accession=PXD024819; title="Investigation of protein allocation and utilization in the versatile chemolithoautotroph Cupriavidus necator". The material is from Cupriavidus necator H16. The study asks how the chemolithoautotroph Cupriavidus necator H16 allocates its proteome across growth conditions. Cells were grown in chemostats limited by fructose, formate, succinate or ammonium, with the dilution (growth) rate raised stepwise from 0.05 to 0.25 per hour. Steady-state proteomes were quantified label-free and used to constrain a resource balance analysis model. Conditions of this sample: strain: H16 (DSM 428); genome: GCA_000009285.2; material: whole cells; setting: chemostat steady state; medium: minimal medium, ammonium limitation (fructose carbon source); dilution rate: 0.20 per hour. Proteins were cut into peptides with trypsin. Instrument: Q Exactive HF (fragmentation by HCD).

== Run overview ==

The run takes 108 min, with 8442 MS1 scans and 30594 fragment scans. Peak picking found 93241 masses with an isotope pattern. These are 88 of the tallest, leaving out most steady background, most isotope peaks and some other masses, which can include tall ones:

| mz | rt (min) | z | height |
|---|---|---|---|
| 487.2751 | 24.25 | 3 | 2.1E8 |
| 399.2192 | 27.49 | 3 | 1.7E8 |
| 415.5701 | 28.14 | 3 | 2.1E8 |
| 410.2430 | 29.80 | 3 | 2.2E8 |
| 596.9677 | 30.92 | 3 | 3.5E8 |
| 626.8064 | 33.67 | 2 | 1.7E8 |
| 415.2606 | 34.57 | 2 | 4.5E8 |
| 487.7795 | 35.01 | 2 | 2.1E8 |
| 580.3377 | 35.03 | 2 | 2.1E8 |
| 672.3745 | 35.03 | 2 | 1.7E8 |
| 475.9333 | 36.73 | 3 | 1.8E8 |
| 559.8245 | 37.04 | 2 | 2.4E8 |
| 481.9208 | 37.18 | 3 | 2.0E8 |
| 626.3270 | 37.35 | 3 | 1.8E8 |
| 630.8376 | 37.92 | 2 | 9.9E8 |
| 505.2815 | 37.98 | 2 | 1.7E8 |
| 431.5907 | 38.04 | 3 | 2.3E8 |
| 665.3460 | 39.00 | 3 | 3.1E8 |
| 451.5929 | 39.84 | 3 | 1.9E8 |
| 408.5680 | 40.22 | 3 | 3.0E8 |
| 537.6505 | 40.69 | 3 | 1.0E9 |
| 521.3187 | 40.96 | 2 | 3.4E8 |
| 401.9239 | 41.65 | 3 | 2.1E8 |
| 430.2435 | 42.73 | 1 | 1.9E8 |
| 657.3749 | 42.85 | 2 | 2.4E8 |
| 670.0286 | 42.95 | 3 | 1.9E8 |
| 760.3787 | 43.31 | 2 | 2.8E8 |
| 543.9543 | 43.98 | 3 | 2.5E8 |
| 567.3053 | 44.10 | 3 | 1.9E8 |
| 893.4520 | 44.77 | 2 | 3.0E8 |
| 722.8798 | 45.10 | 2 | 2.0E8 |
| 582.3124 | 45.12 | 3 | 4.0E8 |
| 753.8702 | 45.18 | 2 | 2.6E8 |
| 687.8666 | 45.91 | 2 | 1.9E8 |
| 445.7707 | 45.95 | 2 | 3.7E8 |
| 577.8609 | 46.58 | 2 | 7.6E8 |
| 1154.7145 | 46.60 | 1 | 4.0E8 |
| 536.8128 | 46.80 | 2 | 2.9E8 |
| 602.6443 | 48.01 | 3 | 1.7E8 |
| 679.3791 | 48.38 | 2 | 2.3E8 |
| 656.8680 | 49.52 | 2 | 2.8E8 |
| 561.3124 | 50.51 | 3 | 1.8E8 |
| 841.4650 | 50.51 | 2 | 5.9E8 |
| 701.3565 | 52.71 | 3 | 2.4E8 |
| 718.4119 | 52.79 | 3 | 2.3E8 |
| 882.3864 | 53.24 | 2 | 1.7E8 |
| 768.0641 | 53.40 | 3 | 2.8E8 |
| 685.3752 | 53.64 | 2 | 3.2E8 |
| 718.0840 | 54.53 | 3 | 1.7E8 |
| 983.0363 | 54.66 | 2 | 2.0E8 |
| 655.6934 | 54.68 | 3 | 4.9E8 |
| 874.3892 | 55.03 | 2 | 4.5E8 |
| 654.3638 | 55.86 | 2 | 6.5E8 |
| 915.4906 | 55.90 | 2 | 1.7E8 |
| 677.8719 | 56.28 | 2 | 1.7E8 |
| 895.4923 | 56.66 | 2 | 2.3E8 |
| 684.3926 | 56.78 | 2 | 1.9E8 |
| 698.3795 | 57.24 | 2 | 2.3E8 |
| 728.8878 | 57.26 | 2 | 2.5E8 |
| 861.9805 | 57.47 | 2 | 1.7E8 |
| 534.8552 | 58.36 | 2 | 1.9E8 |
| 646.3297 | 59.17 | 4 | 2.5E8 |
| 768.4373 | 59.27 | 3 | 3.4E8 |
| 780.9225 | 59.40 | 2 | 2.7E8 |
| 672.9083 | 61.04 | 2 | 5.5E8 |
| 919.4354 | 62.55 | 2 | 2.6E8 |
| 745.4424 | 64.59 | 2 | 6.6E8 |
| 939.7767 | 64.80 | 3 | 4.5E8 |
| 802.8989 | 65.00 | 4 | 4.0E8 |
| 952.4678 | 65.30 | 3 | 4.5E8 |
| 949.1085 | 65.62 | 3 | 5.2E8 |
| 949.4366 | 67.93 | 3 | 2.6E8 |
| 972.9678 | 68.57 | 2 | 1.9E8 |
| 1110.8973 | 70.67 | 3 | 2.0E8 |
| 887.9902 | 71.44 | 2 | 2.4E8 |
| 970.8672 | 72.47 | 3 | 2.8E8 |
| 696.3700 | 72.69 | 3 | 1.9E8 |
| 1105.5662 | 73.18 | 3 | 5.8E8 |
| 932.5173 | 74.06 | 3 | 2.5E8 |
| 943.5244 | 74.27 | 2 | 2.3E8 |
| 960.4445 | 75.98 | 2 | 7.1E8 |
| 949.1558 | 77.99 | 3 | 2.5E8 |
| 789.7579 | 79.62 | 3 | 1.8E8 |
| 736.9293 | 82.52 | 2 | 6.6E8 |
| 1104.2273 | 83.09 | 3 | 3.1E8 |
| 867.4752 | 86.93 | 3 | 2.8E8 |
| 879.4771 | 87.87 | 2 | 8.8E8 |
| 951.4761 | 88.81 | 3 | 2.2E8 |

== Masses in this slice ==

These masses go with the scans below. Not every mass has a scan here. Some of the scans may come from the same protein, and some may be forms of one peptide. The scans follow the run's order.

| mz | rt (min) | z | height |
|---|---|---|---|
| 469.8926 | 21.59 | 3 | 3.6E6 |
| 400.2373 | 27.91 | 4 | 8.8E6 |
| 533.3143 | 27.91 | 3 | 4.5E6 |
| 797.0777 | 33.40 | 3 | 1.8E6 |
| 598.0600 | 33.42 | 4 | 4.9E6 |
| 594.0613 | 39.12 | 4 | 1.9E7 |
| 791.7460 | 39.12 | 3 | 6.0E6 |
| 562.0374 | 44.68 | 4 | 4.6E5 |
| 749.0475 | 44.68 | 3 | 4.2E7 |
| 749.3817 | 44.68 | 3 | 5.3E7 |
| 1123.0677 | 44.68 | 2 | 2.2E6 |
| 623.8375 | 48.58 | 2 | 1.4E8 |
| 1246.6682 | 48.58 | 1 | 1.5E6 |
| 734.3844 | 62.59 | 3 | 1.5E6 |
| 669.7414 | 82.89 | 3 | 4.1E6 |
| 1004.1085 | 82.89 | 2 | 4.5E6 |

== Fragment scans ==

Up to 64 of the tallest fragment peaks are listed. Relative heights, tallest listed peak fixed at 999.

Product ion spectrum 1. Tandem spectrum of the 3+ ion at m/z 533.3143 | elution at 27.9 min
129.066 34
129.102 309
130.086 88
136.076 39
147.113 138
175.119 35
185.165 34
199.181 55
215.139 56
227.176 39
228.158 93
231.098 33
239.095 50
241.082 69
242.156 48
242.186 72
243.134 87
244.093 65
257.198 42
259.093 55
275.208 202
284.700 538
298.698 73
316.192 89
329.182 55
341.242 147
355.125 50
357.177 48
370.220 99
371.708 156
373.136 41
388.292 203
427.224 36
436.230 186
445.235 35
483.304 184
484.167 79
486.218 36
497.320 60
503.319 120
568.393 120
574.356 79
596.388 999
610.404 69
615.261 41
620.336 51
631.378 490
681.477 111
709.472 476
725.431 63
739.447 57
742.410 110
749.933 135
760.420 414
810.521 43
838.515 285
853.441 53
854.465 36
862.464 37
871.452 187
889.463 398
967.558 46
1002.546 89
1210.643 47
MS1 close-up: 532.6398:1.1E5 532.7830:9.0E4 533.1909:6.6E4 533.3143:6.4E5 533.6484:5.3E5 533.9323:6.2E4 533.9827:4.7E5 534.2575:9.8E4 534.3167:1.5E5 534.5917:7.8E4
Peptide: VNRLLIEEGADIKK (confidence 99%)
Protein: Succinate--CoA ligase [ADP-forming] subunit beta (sucC, Q0KE75)
Fragment matches: GA internal = 129.066; y_1-H2O = 129.102; y_1-NH3 = 130.086; y_1 = 147.113; LL-CO internal = 199.181; IE-CO internal = 215.139; LL internal = 227.176; EE-CO internal = 231.098; EE-H2O internal = 241.082; b_4 2+ = 242.156; IK internal = 242.186; IE internal = 243.134; GAD internal = 244.093; y_2-H2O = 257.198; EE internal = 259.093; y_2 = 275.208; b_5 2+ = 298.698; y_6 2+ = 316.192; GADI internal = 357.177; b_3 = 370.220; y_7-H2O 2+ = 371.708; EGAD internal = 373.136; y_3 = 388.292; y_8-H2O 2+ = 436.230; y_8 2+ = 445.235; b_4 = 483.304; NRLL internal = 497.320; y_4 = 503.319; a_5 = 568.393; y_5 = 574.356; b_5 = 596.388; y_6 = 631.378; a_6 = 681.477; b_6 = 709.472; y_7-H2O = 742.410; y_13 2+ = 749.933; y_7 = 760.420; a_7 = 810.521; b_7 = 838.515; y_8-H2O = 871.452; y_8 = 889.463; b_8 = 967.558; y_9 = 1002.546; b_11 = 1210.643

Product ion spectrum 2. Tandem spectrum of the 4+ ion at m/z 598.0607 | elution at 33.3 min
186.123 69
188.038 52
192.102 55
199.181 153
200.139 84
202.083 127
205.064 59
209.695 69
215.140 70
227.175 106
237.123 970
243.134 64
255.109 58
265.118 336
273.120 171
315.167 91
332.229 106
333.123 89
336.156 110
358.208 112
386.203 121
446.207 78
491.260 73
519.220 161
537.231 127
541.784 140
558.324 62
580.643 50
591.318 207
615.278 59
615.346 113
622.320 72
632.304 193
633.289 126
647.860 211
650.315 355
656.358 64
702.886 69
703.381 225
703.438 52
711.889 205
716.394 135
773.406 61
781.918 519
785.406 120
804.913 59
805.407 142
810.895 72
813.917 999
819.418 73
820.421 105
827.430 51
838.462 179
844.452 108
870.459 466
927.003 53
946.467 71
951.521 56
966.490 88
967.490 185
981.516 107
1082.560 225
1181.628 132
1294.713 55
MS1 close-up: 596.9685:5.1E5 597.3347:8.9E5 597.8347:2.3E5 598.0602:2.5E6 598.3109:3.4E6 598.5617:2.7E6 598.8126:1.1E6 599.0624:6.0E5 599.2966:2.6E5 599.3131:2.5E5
Peptide: TYASNILGM[Oxidation]QLVTHQTGPEGKK (confidence 99%)
Protein: Succinate--CoA ligase [ADP-forming] subunit beta (sucC, Q0KE75)
Fragment matches: GK internal = 186.123; IL-CO internal = 199.181; SN internal = 202.083; GM[Oxidation] internal = 205.064; IL internal = 227.175; a_2 = 237.123; ASN-H2O internal = 255.109; b_2 = 265.118; ASN internal = 273.120; SNI internal = 315.167; y_3 = 332.229; GM[Oxidation]Q internal = 333.123; b_3 = 336.156; ASNI internal = 386.203; LGM[Oxidation]Q internal = 446.207; y_9 2+ = 491.260; b_5-H2O = 519.220; b_5 = 537.231; y_10 2+ = 541.784; y_5 = 558.324; y_16 3+ = 580.643; y_11 2+ = 591.318; y_6 = 615.346; a_6 = 622.320; b_6-H2O = 632.304; b_6-NH3 = 633.289; y_12 2+ = 647.860; b_6 = 650.315; y_18 3+ = 656.358; y_13-H2O 2+ = 702.886; y_13-NH3 2+ = 703.381; y_13 2+ = 711.889; y_7 = 716.394; y_15-CH4SO 2+ = 781.918; y_14 2+ = 785.406; y_15-H2O 2+ = 804.913; y_15-NH3 2+ = 805.407; y_15 2+ = 813.917; b_8 = 820.421; y_8-NH3 = 827.430; y_16-CH4SO 2+ = 838.462; y_8 = 844.452; y_16 2+ = 870.459; y_17 2+ = 927.003; y_9 = 981.516; y_10 = 1082.560; y_11 = 1181.628; y_12 = 1294.713

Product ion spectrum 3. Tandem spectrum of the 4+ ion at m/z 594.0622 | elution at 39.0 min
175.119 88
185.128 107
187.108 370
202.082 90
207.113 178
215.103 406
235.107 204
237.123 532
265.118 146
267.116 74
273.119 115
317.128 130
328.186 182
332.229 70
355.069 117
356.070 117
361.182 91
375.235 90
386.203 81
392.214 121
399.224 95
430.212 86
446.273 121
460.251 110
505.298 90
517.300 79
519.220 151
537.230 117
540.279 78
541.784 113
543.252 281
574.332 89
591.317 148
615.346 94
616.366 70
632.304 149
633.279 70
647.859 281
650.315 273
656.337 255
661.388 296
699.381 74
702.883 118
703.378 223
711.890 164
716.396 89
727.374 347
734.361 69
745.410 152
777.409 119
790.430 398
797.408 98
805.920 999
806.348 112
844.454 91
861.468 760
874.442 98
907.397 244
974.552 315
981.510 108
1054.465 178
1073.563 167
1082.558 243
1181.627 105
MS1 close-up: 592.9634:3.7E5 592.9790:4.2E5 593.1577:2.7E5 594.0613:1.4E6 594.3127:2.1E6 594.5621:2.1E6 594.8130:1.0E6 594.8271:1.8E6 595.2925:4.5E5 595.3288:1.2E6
Compared with scan 2, the neutral mass is about 15.99 Da lighter. Shared peaks include scan 2's y_8, y_9, y_10, y_10 2+, y_11, y_11 2+, y_12 2+ and y_13 2+. Shifted by that mass, divided by the ion's charge: scan 2's y_14 2+ to 777.409, y_15 2+ to 805.920.
Peptide: TYASNILGMQLVTHQTGPEGKK (confidence 99%)
Protein: Succinate--CoA ligase [ADP-forming] subunit beta (sucC, Q0KE75)
Fragment matches: a_2 = 237.123; b_2 = 265.118; ASN internal = 273.119; GMQ internal = 317.128; y_3 = 332.229; ASNI internal = 386.203; LGMQ internal = 430.212; b_5-H2O = 519.220; b_5 = 537.230; y_10 2+ = 541.784; y_11 2+ = 591.317; y_6 = 615.346; b_6-H2O = 632.304; y_12 2+ = 647.859; b_6 = 650.315; y_13-H2O 2+ = 702.883; y_13-NH3 2+ = 703.378; y_13 2+ = 711.890; y_7 = 716.396; y_14 2+ = 777.409; y_15-NH3 2+ = 797.408; y_15 2+ = 805.920; y_8 = 844.454; y_9 = 981.510; y_10 = 1082.558; y_11 = 1181.627
Likely also present: HMVLAAAETHPDIPIVLHQDHGSSPAVC[Carbamidomethyl]QASIR/6 at m/z 593.80, with y_1 = 175.119; y_3 = 375.235; y_4 = 446.273; y_5 = 574.332; y_6 = 734.361

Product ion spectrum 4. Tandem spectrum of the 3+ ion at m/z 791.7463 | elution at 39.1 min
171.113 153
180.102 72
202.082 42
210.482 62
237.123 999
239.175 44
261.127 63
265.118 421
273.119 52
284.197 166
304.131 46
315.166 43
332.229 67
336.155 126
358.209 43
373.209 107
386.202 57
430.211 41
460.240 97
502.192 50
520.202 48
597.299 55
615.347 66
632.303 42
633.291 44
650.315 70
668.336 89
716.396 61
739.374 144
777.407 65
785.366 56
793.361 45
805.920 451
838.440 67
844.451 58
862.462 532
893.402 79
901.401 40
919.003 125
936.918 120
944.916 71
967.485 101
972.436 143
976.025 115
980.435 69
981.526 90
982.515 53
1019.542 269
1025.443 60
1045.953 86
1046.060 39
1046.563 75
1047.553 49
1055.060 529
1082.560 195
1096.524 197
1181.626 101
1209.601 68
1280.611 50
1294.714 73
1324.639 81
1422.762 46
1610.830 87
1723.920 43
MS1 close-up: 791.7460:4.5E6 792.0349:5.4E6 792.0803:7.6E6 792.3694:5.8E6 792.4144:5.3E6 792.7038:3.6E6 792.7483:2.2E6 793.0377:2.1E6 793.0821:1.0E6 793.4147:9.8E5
Same neutral mass as scan 3, at another charge and at about the same time. Recurring here: that scan's y_3, y_6, y_7, y_8, y_10, y_11, y_14 2+ and y_15 2+.
Peptide: TYASNILGMQLVTHQTGPEGKK (confidence 99%)
Protein: Succinate--CoA ligase [ADP-forming] subunit beta (sucC, Q0KE75)
Fragment matches: SN internal = 202.082; a_2 = 237.123; b_2 = 265.118; ASN internal = 273.119; SNI internal = 315.166; y_3 = 332.229; b_3 = 336.155; ASNI internal = 386.202; LGMQ internal = 430.211; b_5-NH3 = 520.202; y_6 = 615.347; b_6-H2O = 632.303; b_6-NH3 = 633.291; b_6 = 650.315; y_7 = 716.396; y_14 2+ = 777.407; y_15 2+ = 805.920; y_8 = 844.451; y_16 2+ = 862.462; y_17 2+ = 919.003; y_18 2+ = 976.025; y_19 2+ = 1019.542; y_20-H2O 2+ = 1046.060; y_20-H2O 2+ M+1 = 1046.563; y_20 2+ = 1055.060; y_10 = 1082.560; y_11 = 1181.626; y_12 = 1294.714; y_13 = 1422.762; y_15 = 1610.830; y_16 = 1723.920
Likely also present: VALM[Oxidation]ASSEGGMDIEEVAAHSPEK/3 at m/z 792.03, with b_2 = 171.113; b_3 = 284.197; y_3 = 373.209; y_4 = 460.240; y_5 = 597.299; y_6 = 668.336; y_7 = 739.374; y_8 = 838.440; y_9 = 967.485; y_10 = 1096.524; y_12 = 1324.639

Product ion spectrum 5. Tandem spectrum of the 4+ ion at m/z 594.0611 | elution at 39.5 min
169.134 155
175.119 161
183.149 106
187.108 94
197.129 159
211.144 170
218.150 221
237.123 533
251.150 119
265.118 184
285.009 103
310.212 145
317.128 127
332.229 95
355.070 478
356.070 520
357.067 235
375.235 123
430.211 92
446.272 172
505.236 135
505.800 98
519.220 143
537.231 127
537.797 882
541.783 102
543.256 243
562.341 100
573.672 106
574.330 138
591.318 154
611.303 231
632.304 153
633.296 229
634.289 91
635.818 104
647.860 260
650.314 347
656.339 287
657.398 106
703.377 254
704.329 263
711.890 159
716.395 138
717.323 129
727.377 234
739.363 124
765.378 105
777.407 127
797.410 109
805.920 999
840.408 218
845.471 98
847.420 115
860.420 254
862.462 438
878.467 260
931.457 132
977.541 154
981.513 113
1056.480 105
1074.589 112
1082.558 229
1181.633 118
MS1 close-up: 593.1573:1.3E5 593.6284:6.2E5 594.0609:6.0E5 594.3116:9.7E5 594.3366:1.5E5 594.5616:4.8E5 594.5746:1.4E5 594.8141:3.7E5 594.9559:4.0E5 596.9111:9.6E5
Same neutral mass as scan 4, at another charge and at about the same time. Recurring here: that scan's b_6, y_3, y_7, y_10, y_11, y_14 2+, y_15 2+ and y_16 2+.
Peptide: TYASNILGMQLVTHQTGPEGKK (confidence 99%)
Protein: Succinate--CoA ligase [ADP-forming] subunit beta (sucC, Q0KE75)
Fragment matches: a_2 = 237.123; b_2 = 265.118; GMQ internal = 317.128; y_3 = 332.229; LGMQ internal = 430.211; b_5-H2O = 519.220; b_5 = 537.231; y_10 2+ = 541.783; y_11 2+ = 591.318; b_6-H2O = 632.304; y_12 2+ = 647.860; b_6 = 650.314; y_13-NH3 2+ = 703.377; y_13 2+ = 711.890; y_7 = 716.395; y_14 2+ = 777.407; y_15-NH3 2+ = 797.410; y_15 2+ = 805.920; y_16 2+ = 862.462; y_9 = 981.513; y_10 = 1082.558; y_11 = 1181.633
Likely also present: IPVLM[Oxidation]VTAEAK/2 at m/z 594.34, with b_2 = 211.144; y_2 = 218.150; b_3 = 310.212; y_7 = 765.378; y_8 = 878.467; y_10 = 1074.589

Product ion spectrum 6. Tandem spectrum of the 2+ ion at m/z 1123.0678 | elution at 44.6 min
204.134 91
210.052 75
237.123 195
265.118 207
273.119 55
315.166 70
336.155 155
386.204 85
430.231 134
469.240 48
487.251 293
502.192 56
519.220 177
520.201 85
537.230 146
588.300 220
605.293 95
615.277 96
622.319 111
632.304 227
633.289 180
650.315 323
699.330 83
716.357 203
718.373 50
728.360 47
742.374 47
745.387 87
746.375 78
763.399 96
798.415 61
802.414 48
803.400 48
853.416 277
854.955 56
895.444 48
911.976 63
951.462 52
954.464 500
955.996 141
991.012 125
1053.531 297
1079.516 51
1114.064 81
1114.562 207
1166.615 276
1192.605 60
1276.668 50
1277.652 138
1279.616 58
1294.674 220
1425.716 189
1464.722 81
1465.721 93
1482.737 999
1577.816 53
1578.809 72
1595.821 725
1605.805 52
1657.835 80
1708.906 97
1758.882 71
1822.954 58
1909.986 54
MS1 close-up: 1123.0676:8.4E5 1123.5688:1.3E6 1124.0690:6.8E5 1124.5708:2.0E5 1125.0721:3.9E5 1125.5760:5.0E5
Compared with scan 5, this peptide measures about 128.09 Da lighter. Recurring here: scan 5's b_2, b_5 and b_6. Moved by the same mass: scan 5's y_3 to 204.134 (y_2 here), y_7 to 588.300 (y_6 here), y_9 to 853.416 (y_8 here), y_10 to 954.464 (y_9 here), y_11 to 1053.531 (y_10 here).
Peptide: TYASNILGMQLVTHQTGPEGK (confidence 99%)
Protein: Succinate--CoA ligase [ADP-forming] subunit beta (sucC, Q0KE75)
Fragment matches: y_2 = 204.134; a_2 = 237.123; b_2 = 265.118; ASN internal = 273.119; y_3-H2O = 315.166; b_3 = 336.155; ASNI internal = 386.204; y_4 = 430.231; y_5-H2O = 469.240; y_5 = 487.251; b_5-H2O = 519.220; b_5-NH3 = 520.201; b_5 = 537.230; y_6 = 588.300; a_6 = 622.319; b_6-H2O = 632.304; b_6-NH3 = 633.289; b_6 = 650.315; y_7-NH3 = 699.330; y_7 = 716.357; b_7-H2O = 745.387; b_7-NH3 = 746.375; b_7 = 763.399; y_15 2+ = 798.415; b_8-H2O = 802.414; b_8-NH3 = 803.400; y_8 = 853.416; y_16 2+ = 854.955; y_17 2+ = 911.976; b_9 = 951.462; y_9 = 954.464; y_19 2+ = 991.012; y_10 = 1053.531; b_10 = 1079.516; parent-H2O 2+ = 1114.064; parent-NH3 2+ = 1114.562; y_11 = 1166.615; b_11 = 1192.605; y_12-H2O = 1276.668; y_12-NH3 = 1277.652; y_12 = 1294.674; y_13 = 1425.716; y_14-H2O = 1464.722; y_14-NH3 = 1465.721; y_14 = 1482.737; y_15-H2O = 1577.816; y_15-H2O M+1 = 1578.809; y_15 = 1595.821; b_15 = 1657.835; y_16 = 1708.906; b_16 = 1758.882; y_17 = 1822.954; y_18 = 1909.986

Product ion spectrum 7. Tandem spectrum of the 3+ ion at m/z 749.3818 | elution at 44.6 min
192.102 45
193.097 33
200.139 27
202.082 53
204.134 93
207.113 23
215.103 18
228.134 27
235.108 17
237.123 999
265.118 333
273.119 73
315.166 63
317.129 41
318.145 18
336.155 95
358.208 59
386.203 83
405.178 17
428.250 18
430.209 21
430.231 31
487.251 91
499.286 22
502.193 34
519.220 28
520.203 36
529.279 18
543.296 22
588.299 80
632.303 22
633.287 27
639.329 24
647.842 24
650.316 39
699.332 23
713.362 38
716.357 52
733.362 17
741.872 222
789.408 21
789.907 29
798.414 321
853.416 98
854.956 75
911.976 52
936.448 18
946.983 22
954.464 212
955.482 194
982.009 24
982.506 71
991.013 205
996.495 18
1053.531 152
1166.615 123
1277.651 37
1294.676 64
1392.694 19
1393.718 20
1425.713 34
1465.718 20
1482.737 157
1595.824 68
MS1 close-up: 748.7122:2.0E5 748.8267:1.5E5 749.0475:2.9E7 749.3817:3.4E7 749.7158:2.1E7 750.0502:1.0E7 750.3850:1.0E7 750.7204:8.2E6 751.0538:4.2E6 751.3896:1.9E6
Peptide: TYASNILGMQLVTHQTGPEGK as its M+1 isotope (confidence 99%)
Protein: Succinate--CoA ligase [ADP-forming] subunit beta (sucC, Q0KE75)
Fragment matches: NI-CO internal = 200.139; SN internal = 202.082; y_2 = 204.134; YA-CO internal = 207.113; NI internal = 228.134; YA internal = 235.108; a_2 = 237.123; b_2 = 265.118; ASN internal = 273.119; y_3-H2O = 315.166; GMQ internal = 317.129; b_3-H2O = 318.145; b_3 = 336.155; ASNI internal = 386.203; b_4-H2O = 405.178; SNIL internal = 428.250; LGMQ internal = 430.209; y_4 = 430.231; y_5 = 487.251; b_5-H2O = 519.220; b_5-NH3 = 520.203; y_6 = 588.299; b_6-H2O = 632.303; b_6-NH3 = 633.287; y_12-NH3 2+ = 639.329; y_12 2+ = 647.842; b_6 = 650.316; y_7-NH3 = 699.332; y_13 2+ = 713.362; y_7 = 716.357; y_14-NH3 2+ = 733.362; y_14 2+ = 741.872; y_15-H2O 2+ = 789.408; y_15-NH3 2+ = 789.907; y_15 2+ = 798.414; y_8 = 853.416; y_16 2+ = 854.956; y_17 2+ = 911.976; y_9-H2O = 936.448; y_18-NH3 2+ = 946.983; y_9 = 954.464; y_19-H2O 2+ = 982.009; y_19-NH3 2+ = 982.506; y_19 2+ = 991.013; y_10 = 1053.531; y_11 = 1166.615; y_12-NH3 = 1277.651; y_12 = 1294.676; y_13 = 1425.713; y_14-NH3 = 1465.718; y_14 = 1482.737; y_15 = 1595.824

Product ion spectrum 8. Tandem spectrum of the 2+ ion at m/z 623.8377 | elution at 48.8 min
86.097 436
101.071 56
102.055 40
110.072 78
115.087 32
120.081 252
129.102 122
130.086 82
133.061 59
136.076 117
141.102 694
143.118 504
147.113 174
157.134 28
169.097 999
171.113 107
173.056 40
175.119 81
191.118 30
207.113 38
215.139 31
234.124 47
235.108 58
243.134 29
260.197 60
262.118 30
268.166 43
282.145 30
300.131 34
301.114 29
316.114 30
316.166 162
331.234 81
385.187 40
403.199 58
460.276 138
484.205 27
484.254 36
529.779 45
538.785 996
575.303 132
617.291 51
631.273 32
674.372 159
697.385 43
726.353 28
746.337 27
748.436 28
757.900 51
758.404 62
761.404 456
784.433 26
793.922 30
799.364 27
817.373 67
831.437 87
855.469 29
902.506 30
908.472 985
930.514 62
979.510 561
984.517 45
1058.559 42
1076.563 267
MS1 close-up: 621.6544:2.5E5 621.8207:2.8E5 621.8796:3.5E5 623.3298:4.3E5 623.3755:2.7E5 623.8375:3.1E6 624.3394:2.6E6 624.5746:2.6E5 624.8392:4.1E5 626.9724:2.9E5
Peptide: GIPAFSVDEALK (confidence 99%)
Protein: Succinate--CoA ligase [ADP-forming] subunit beta (sucC, Q0KE75)
Fragment matches: Imm-L/I = 86.097; Imm-E = 102.055; Imm-F = 120.081; y_1-H2O = 129.102; y_1-NH3 = 130.086; PA-CO internal = 141.102; a_2 = 143.118; y_1 = 147.113; PA internal = 169.097; b_2 = 171.113; FS-CO internal = 207.113; FS internal = 235.108; y_2 = 260.197; b_3 = 268.166; DEA internal = 316.114; PAF internal = 316.166; y_3 = 331.234; PAFS internal = 403.199; y_4 = 460.276; y_10-H2O 2+ = 529.779; y_10 2+ = 538.785; y_5 = 575.303; PAFSVD internal = 617.291; y_6 = 674.372; y_7 = 761.404; y_8 = 908.472; y_9 = 979.510; y_10-H2O = 1058.559; y_10 = 1076.563

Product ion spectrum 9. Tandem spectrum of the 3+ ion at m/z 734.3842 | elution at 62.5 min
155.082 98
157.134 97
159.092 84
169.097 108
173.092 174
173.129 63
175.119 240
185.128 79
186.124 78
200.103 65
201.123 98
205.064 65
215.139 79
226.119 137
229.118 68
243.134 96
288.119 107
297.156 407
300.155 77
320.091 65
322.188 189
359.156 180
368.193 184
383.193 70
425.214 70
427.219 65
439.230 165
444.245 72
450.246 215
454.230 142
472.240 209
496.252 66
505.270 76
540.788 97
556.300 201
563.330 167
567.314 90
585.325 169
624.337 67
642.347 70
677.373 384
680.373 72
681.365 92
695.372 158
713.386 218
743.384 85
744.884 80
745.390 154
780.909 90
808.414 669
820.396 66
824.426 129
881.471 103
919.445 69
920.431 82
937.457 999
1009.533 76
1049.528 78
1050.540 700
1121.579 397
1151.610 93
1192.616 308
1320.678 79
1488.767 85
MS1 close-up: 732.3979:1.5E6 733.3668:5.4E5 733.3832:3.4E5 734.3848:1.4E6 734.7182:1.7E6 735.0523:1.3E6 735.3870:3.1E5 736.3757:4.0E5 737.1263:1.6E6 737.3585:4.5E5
Peptide: ATADLLGAPAQAAIEMNLQFR (confidence 99%)
Protein: Fructose-2,6-bisphosphatase (H16_B0760, Q0K367)
Fragment matches: b_2-H2O = 155.082; AI-CO internal = 157.134; AP internal = 169.097; b_2 = 173.092; y_1 = 175.119; AI internal = 185.128; AQ internal = 200.103; DL-CO internal = 201.123; IE-CO internal = 215.139; b_3-H2O = 226.119; DL internal = 229.118; IE internal = 243.134; TAD internal = 288.119; PAQ internal = 297.156; ADL internal = 300.155; y_2 = 322.188; b_4 = 359.156; APAQ internal = 368.193; PAQAA internal = 439.230; a_5 = 444.245; y_3 = 450.246; b_5-H2O = 454.230; b_5 = 472.240; y_4 = 563.330; b_6-H2O = 567.314; b_6 = 585.325; b_7-H2O = 624.337; b_7 = 642.347; y_5 = 677.373; b_8-H2O = 695.372; b_8 = 713.386; y_13 2+ = 744.884; y_6 = 808.414; b_10 = 881.471; y_7-H2O = 919.445; y_7-NH3 = 920.431; y_7 = 937.457; b_11 = 1009.533; y_8 = 1050.540; y_9 = 1121.579; b_13 = 1151.610; y_10 = 1192.616; y_11 = 1320.678; y_13 = 1488.767

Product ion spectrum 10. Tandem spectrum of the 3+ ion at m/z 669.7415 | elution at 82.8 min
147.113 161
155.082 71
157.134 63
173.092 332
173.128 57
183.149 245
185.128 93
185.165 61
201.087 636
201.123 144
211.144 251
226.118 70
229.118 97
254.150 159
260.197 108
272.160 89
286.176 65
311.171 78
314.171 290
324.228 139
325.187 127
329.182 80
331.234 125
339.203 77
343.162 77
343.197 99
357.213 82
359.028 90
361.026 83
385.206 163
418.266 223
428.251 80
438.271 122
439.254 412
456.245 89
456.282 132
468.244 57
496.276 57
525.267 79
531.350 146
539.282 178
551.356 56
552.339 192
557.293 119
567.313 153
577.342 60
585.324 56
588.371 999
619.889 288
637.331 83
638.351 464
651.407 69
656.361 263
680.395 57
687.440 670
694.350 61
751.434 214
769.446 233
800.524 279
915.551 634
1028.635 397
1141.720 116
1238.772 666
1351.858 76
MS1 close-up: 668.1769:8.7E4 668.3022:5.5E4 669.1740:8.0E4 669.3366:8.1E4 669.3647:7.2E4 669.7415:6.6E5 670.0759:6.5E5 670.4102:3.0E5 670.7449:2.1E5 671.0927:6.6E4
Peptide: AEIAATVLPLLDLVGLSALK (confidence 99%)
Protein: Methionine import ATP-binding protein MetN (metN, Q0KDG3)
Fragment matches: y_1 = 147.113; IA-CO internal = 157.134; a_2 = 173.092; LP-CO internal = 183.149; IA internal = 185.128; b_2 = 201.087; y_4-NH3 2+ = 201.123; LP internal = 211.144; LD internal = 229.118; ATV-H2O internal = 254.150; y_2 = 260.197; ATV internal = 272.160; a_3 = 286.176; b_3 = 314.171; LPL internal = 324.228; GLSA internal = 329.182; y_3 = 331.234; AATV internal = 343.197; a_4 = 357.213; b_4 = 385.206; y_4 = 418.266; a_5 = 428.251; PLLD internal = 439.254; b_5 = 456.245; y_5 = 531.350; b_6-H2O = 539.282; PLLDL internal = 552.339; b_6 = 557.293; y_6 = 588.371; y_12 2+ = 619.889; b_7-H2O = 638.351; PLLDLV internal = 651.407; b_7 = 656.361; y_7 = 687.440; b_8-H2O = 751.434; b_8 = 769.446; y_8 = 800.524; y_9 = 915.551; y_10 = 1028.635; y_11 = 1141.720; y_12 = 1238.772; y_13 = 1351.858

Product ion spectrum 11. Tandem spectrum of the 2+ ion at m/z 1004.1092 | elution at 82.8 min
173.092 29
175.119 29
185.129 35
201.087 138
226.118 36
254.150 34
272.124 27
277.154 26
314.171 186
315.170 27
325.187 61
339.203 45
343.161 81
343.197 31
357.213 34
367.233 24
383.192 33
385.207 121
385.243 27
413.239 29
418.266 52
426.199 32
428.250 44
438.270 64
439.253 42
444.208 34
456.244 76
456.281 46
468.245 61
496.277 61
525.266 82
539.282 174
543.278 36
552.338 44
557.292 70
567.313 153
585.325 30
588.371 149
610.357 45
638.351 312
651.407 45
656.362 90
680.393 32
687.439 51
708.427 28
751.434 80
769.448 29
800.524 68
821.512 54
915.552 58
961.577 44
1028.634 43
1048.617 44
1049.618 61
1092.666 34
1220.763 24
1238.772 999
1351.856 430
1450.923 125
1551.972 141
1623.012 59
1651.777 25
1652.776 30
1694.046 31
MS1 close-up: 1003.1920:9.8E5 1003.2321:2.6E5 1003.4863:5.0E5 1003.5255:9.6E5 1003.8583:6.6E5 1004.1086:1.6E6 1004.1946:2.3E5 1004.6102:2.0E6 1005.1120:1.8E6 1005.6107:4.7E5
The same neutral mass as scan 10, at another charge and at about the same time. Shared peaks include scan 10's y_4, y_6, y_7, y_8, y_9, y_10, y_12 and y_13.
Peptide: AEIAATVLPLLDLVGLSALK (confidence 99%)
Protein: Methionine import ATP-binding protein MetN (metN, Q0KDG3)
Fragment matches: a_2 = 173.092; IA internal = 185.129; b_2 = 201.087; b_3 = 314.171; AATV internal = 343.197; a_4 = 357.213; b_4 = 385.207; ATVL internal = 385.243; y_4 = 418.266; a_5 = 428.250; PLLD internal = 439.253; b_5 = 456.244; b_6-H2O = 539.282; PLLDL internal = 552.338; b_6 = 557.292; y_6 = 588.371; b_7-H2O = 638.351; PLLDLV internal = 651.407; b_7 = 656.362; y_7 = 687.439; b_8-H2O = 751.434; b_8 = 769.448; y_8 = 800.524; y_9 = 915.552; b_10-H2O = 961.577; y_10 = 1028.634; b_11 = 1092.666; y_12-H2O = 1220.763; y_12 = 1238.772; y_13 = 1351.856; y_14 = 1450.923; y_15 = 1551.972; y_16 = 1623.012; y_17 = 1694.046

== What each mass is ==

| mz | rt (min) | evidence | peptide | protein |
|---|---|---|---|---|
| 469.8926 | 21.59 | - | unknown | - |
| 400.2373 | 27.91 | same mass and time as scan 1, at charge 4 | VNRLLIEEGADIKK | sucC |
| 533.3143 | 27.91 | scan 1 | VNRLLIEEGADIKK | sucC |
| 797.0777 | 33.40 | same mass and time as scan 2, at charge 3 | TYASNILGM[Oxidation]QLVTHQTGPEGKK | sucC |
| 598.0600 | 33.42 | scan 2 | TYASNILGM[Oxidation]QLVTHQTGPEGKK | sucC |
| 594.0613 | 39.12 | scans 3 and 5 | TYASNILGMQLVTHQTGPEGKK | sucC |
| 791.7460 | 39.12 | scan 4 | TYASNILGMQLVTHQTGPEGKK | sucC |
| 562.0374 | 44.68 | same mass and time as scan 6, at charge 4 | TYASNILGMQLVTHQTGPEGK | sucC |
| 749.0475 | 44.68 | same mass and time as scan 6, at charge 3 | TYASNILGMQLVTHQTGPEGK | sucC |
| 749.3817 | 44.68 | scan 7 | TYASNILGMQLVTHQTGPEGK as its M+1 isotope | sucC |
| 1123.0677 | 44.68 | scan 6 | TYASNILGMQLVTHQTGPEGK | sucC |
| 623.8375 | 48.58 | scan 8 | GIPAFSVDEALK | sucC |
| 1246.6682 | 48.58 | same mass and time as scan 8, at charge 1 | GIPAFSVDEALK | sucC |
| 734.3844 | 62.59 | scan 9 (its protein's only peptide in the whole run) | ATADLLGAPAQAAIEMNLQFR | Fructose-2,6-bisphosphatase (Q0K367) (rests on one peptide) |
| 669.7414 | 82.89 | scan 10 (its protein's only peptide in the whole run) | AEIAATVLPLLDLVGLSALK | metN (rests on one peptide) |
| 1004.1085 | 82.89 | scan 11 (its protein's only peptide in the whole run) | AEIAATVLPLLDLVGLSALK | metN (rests on one peptide) |

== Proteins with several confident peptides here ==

- Scans 1, 2, 3, 4, 5, 6, 7 and 8: 4 peptides of Succinate--CoA ligase [ADP-forming] subunit beta (sucC, Q0KE75). These scans cover residues 22-33 and 71-106 of its 388 residues.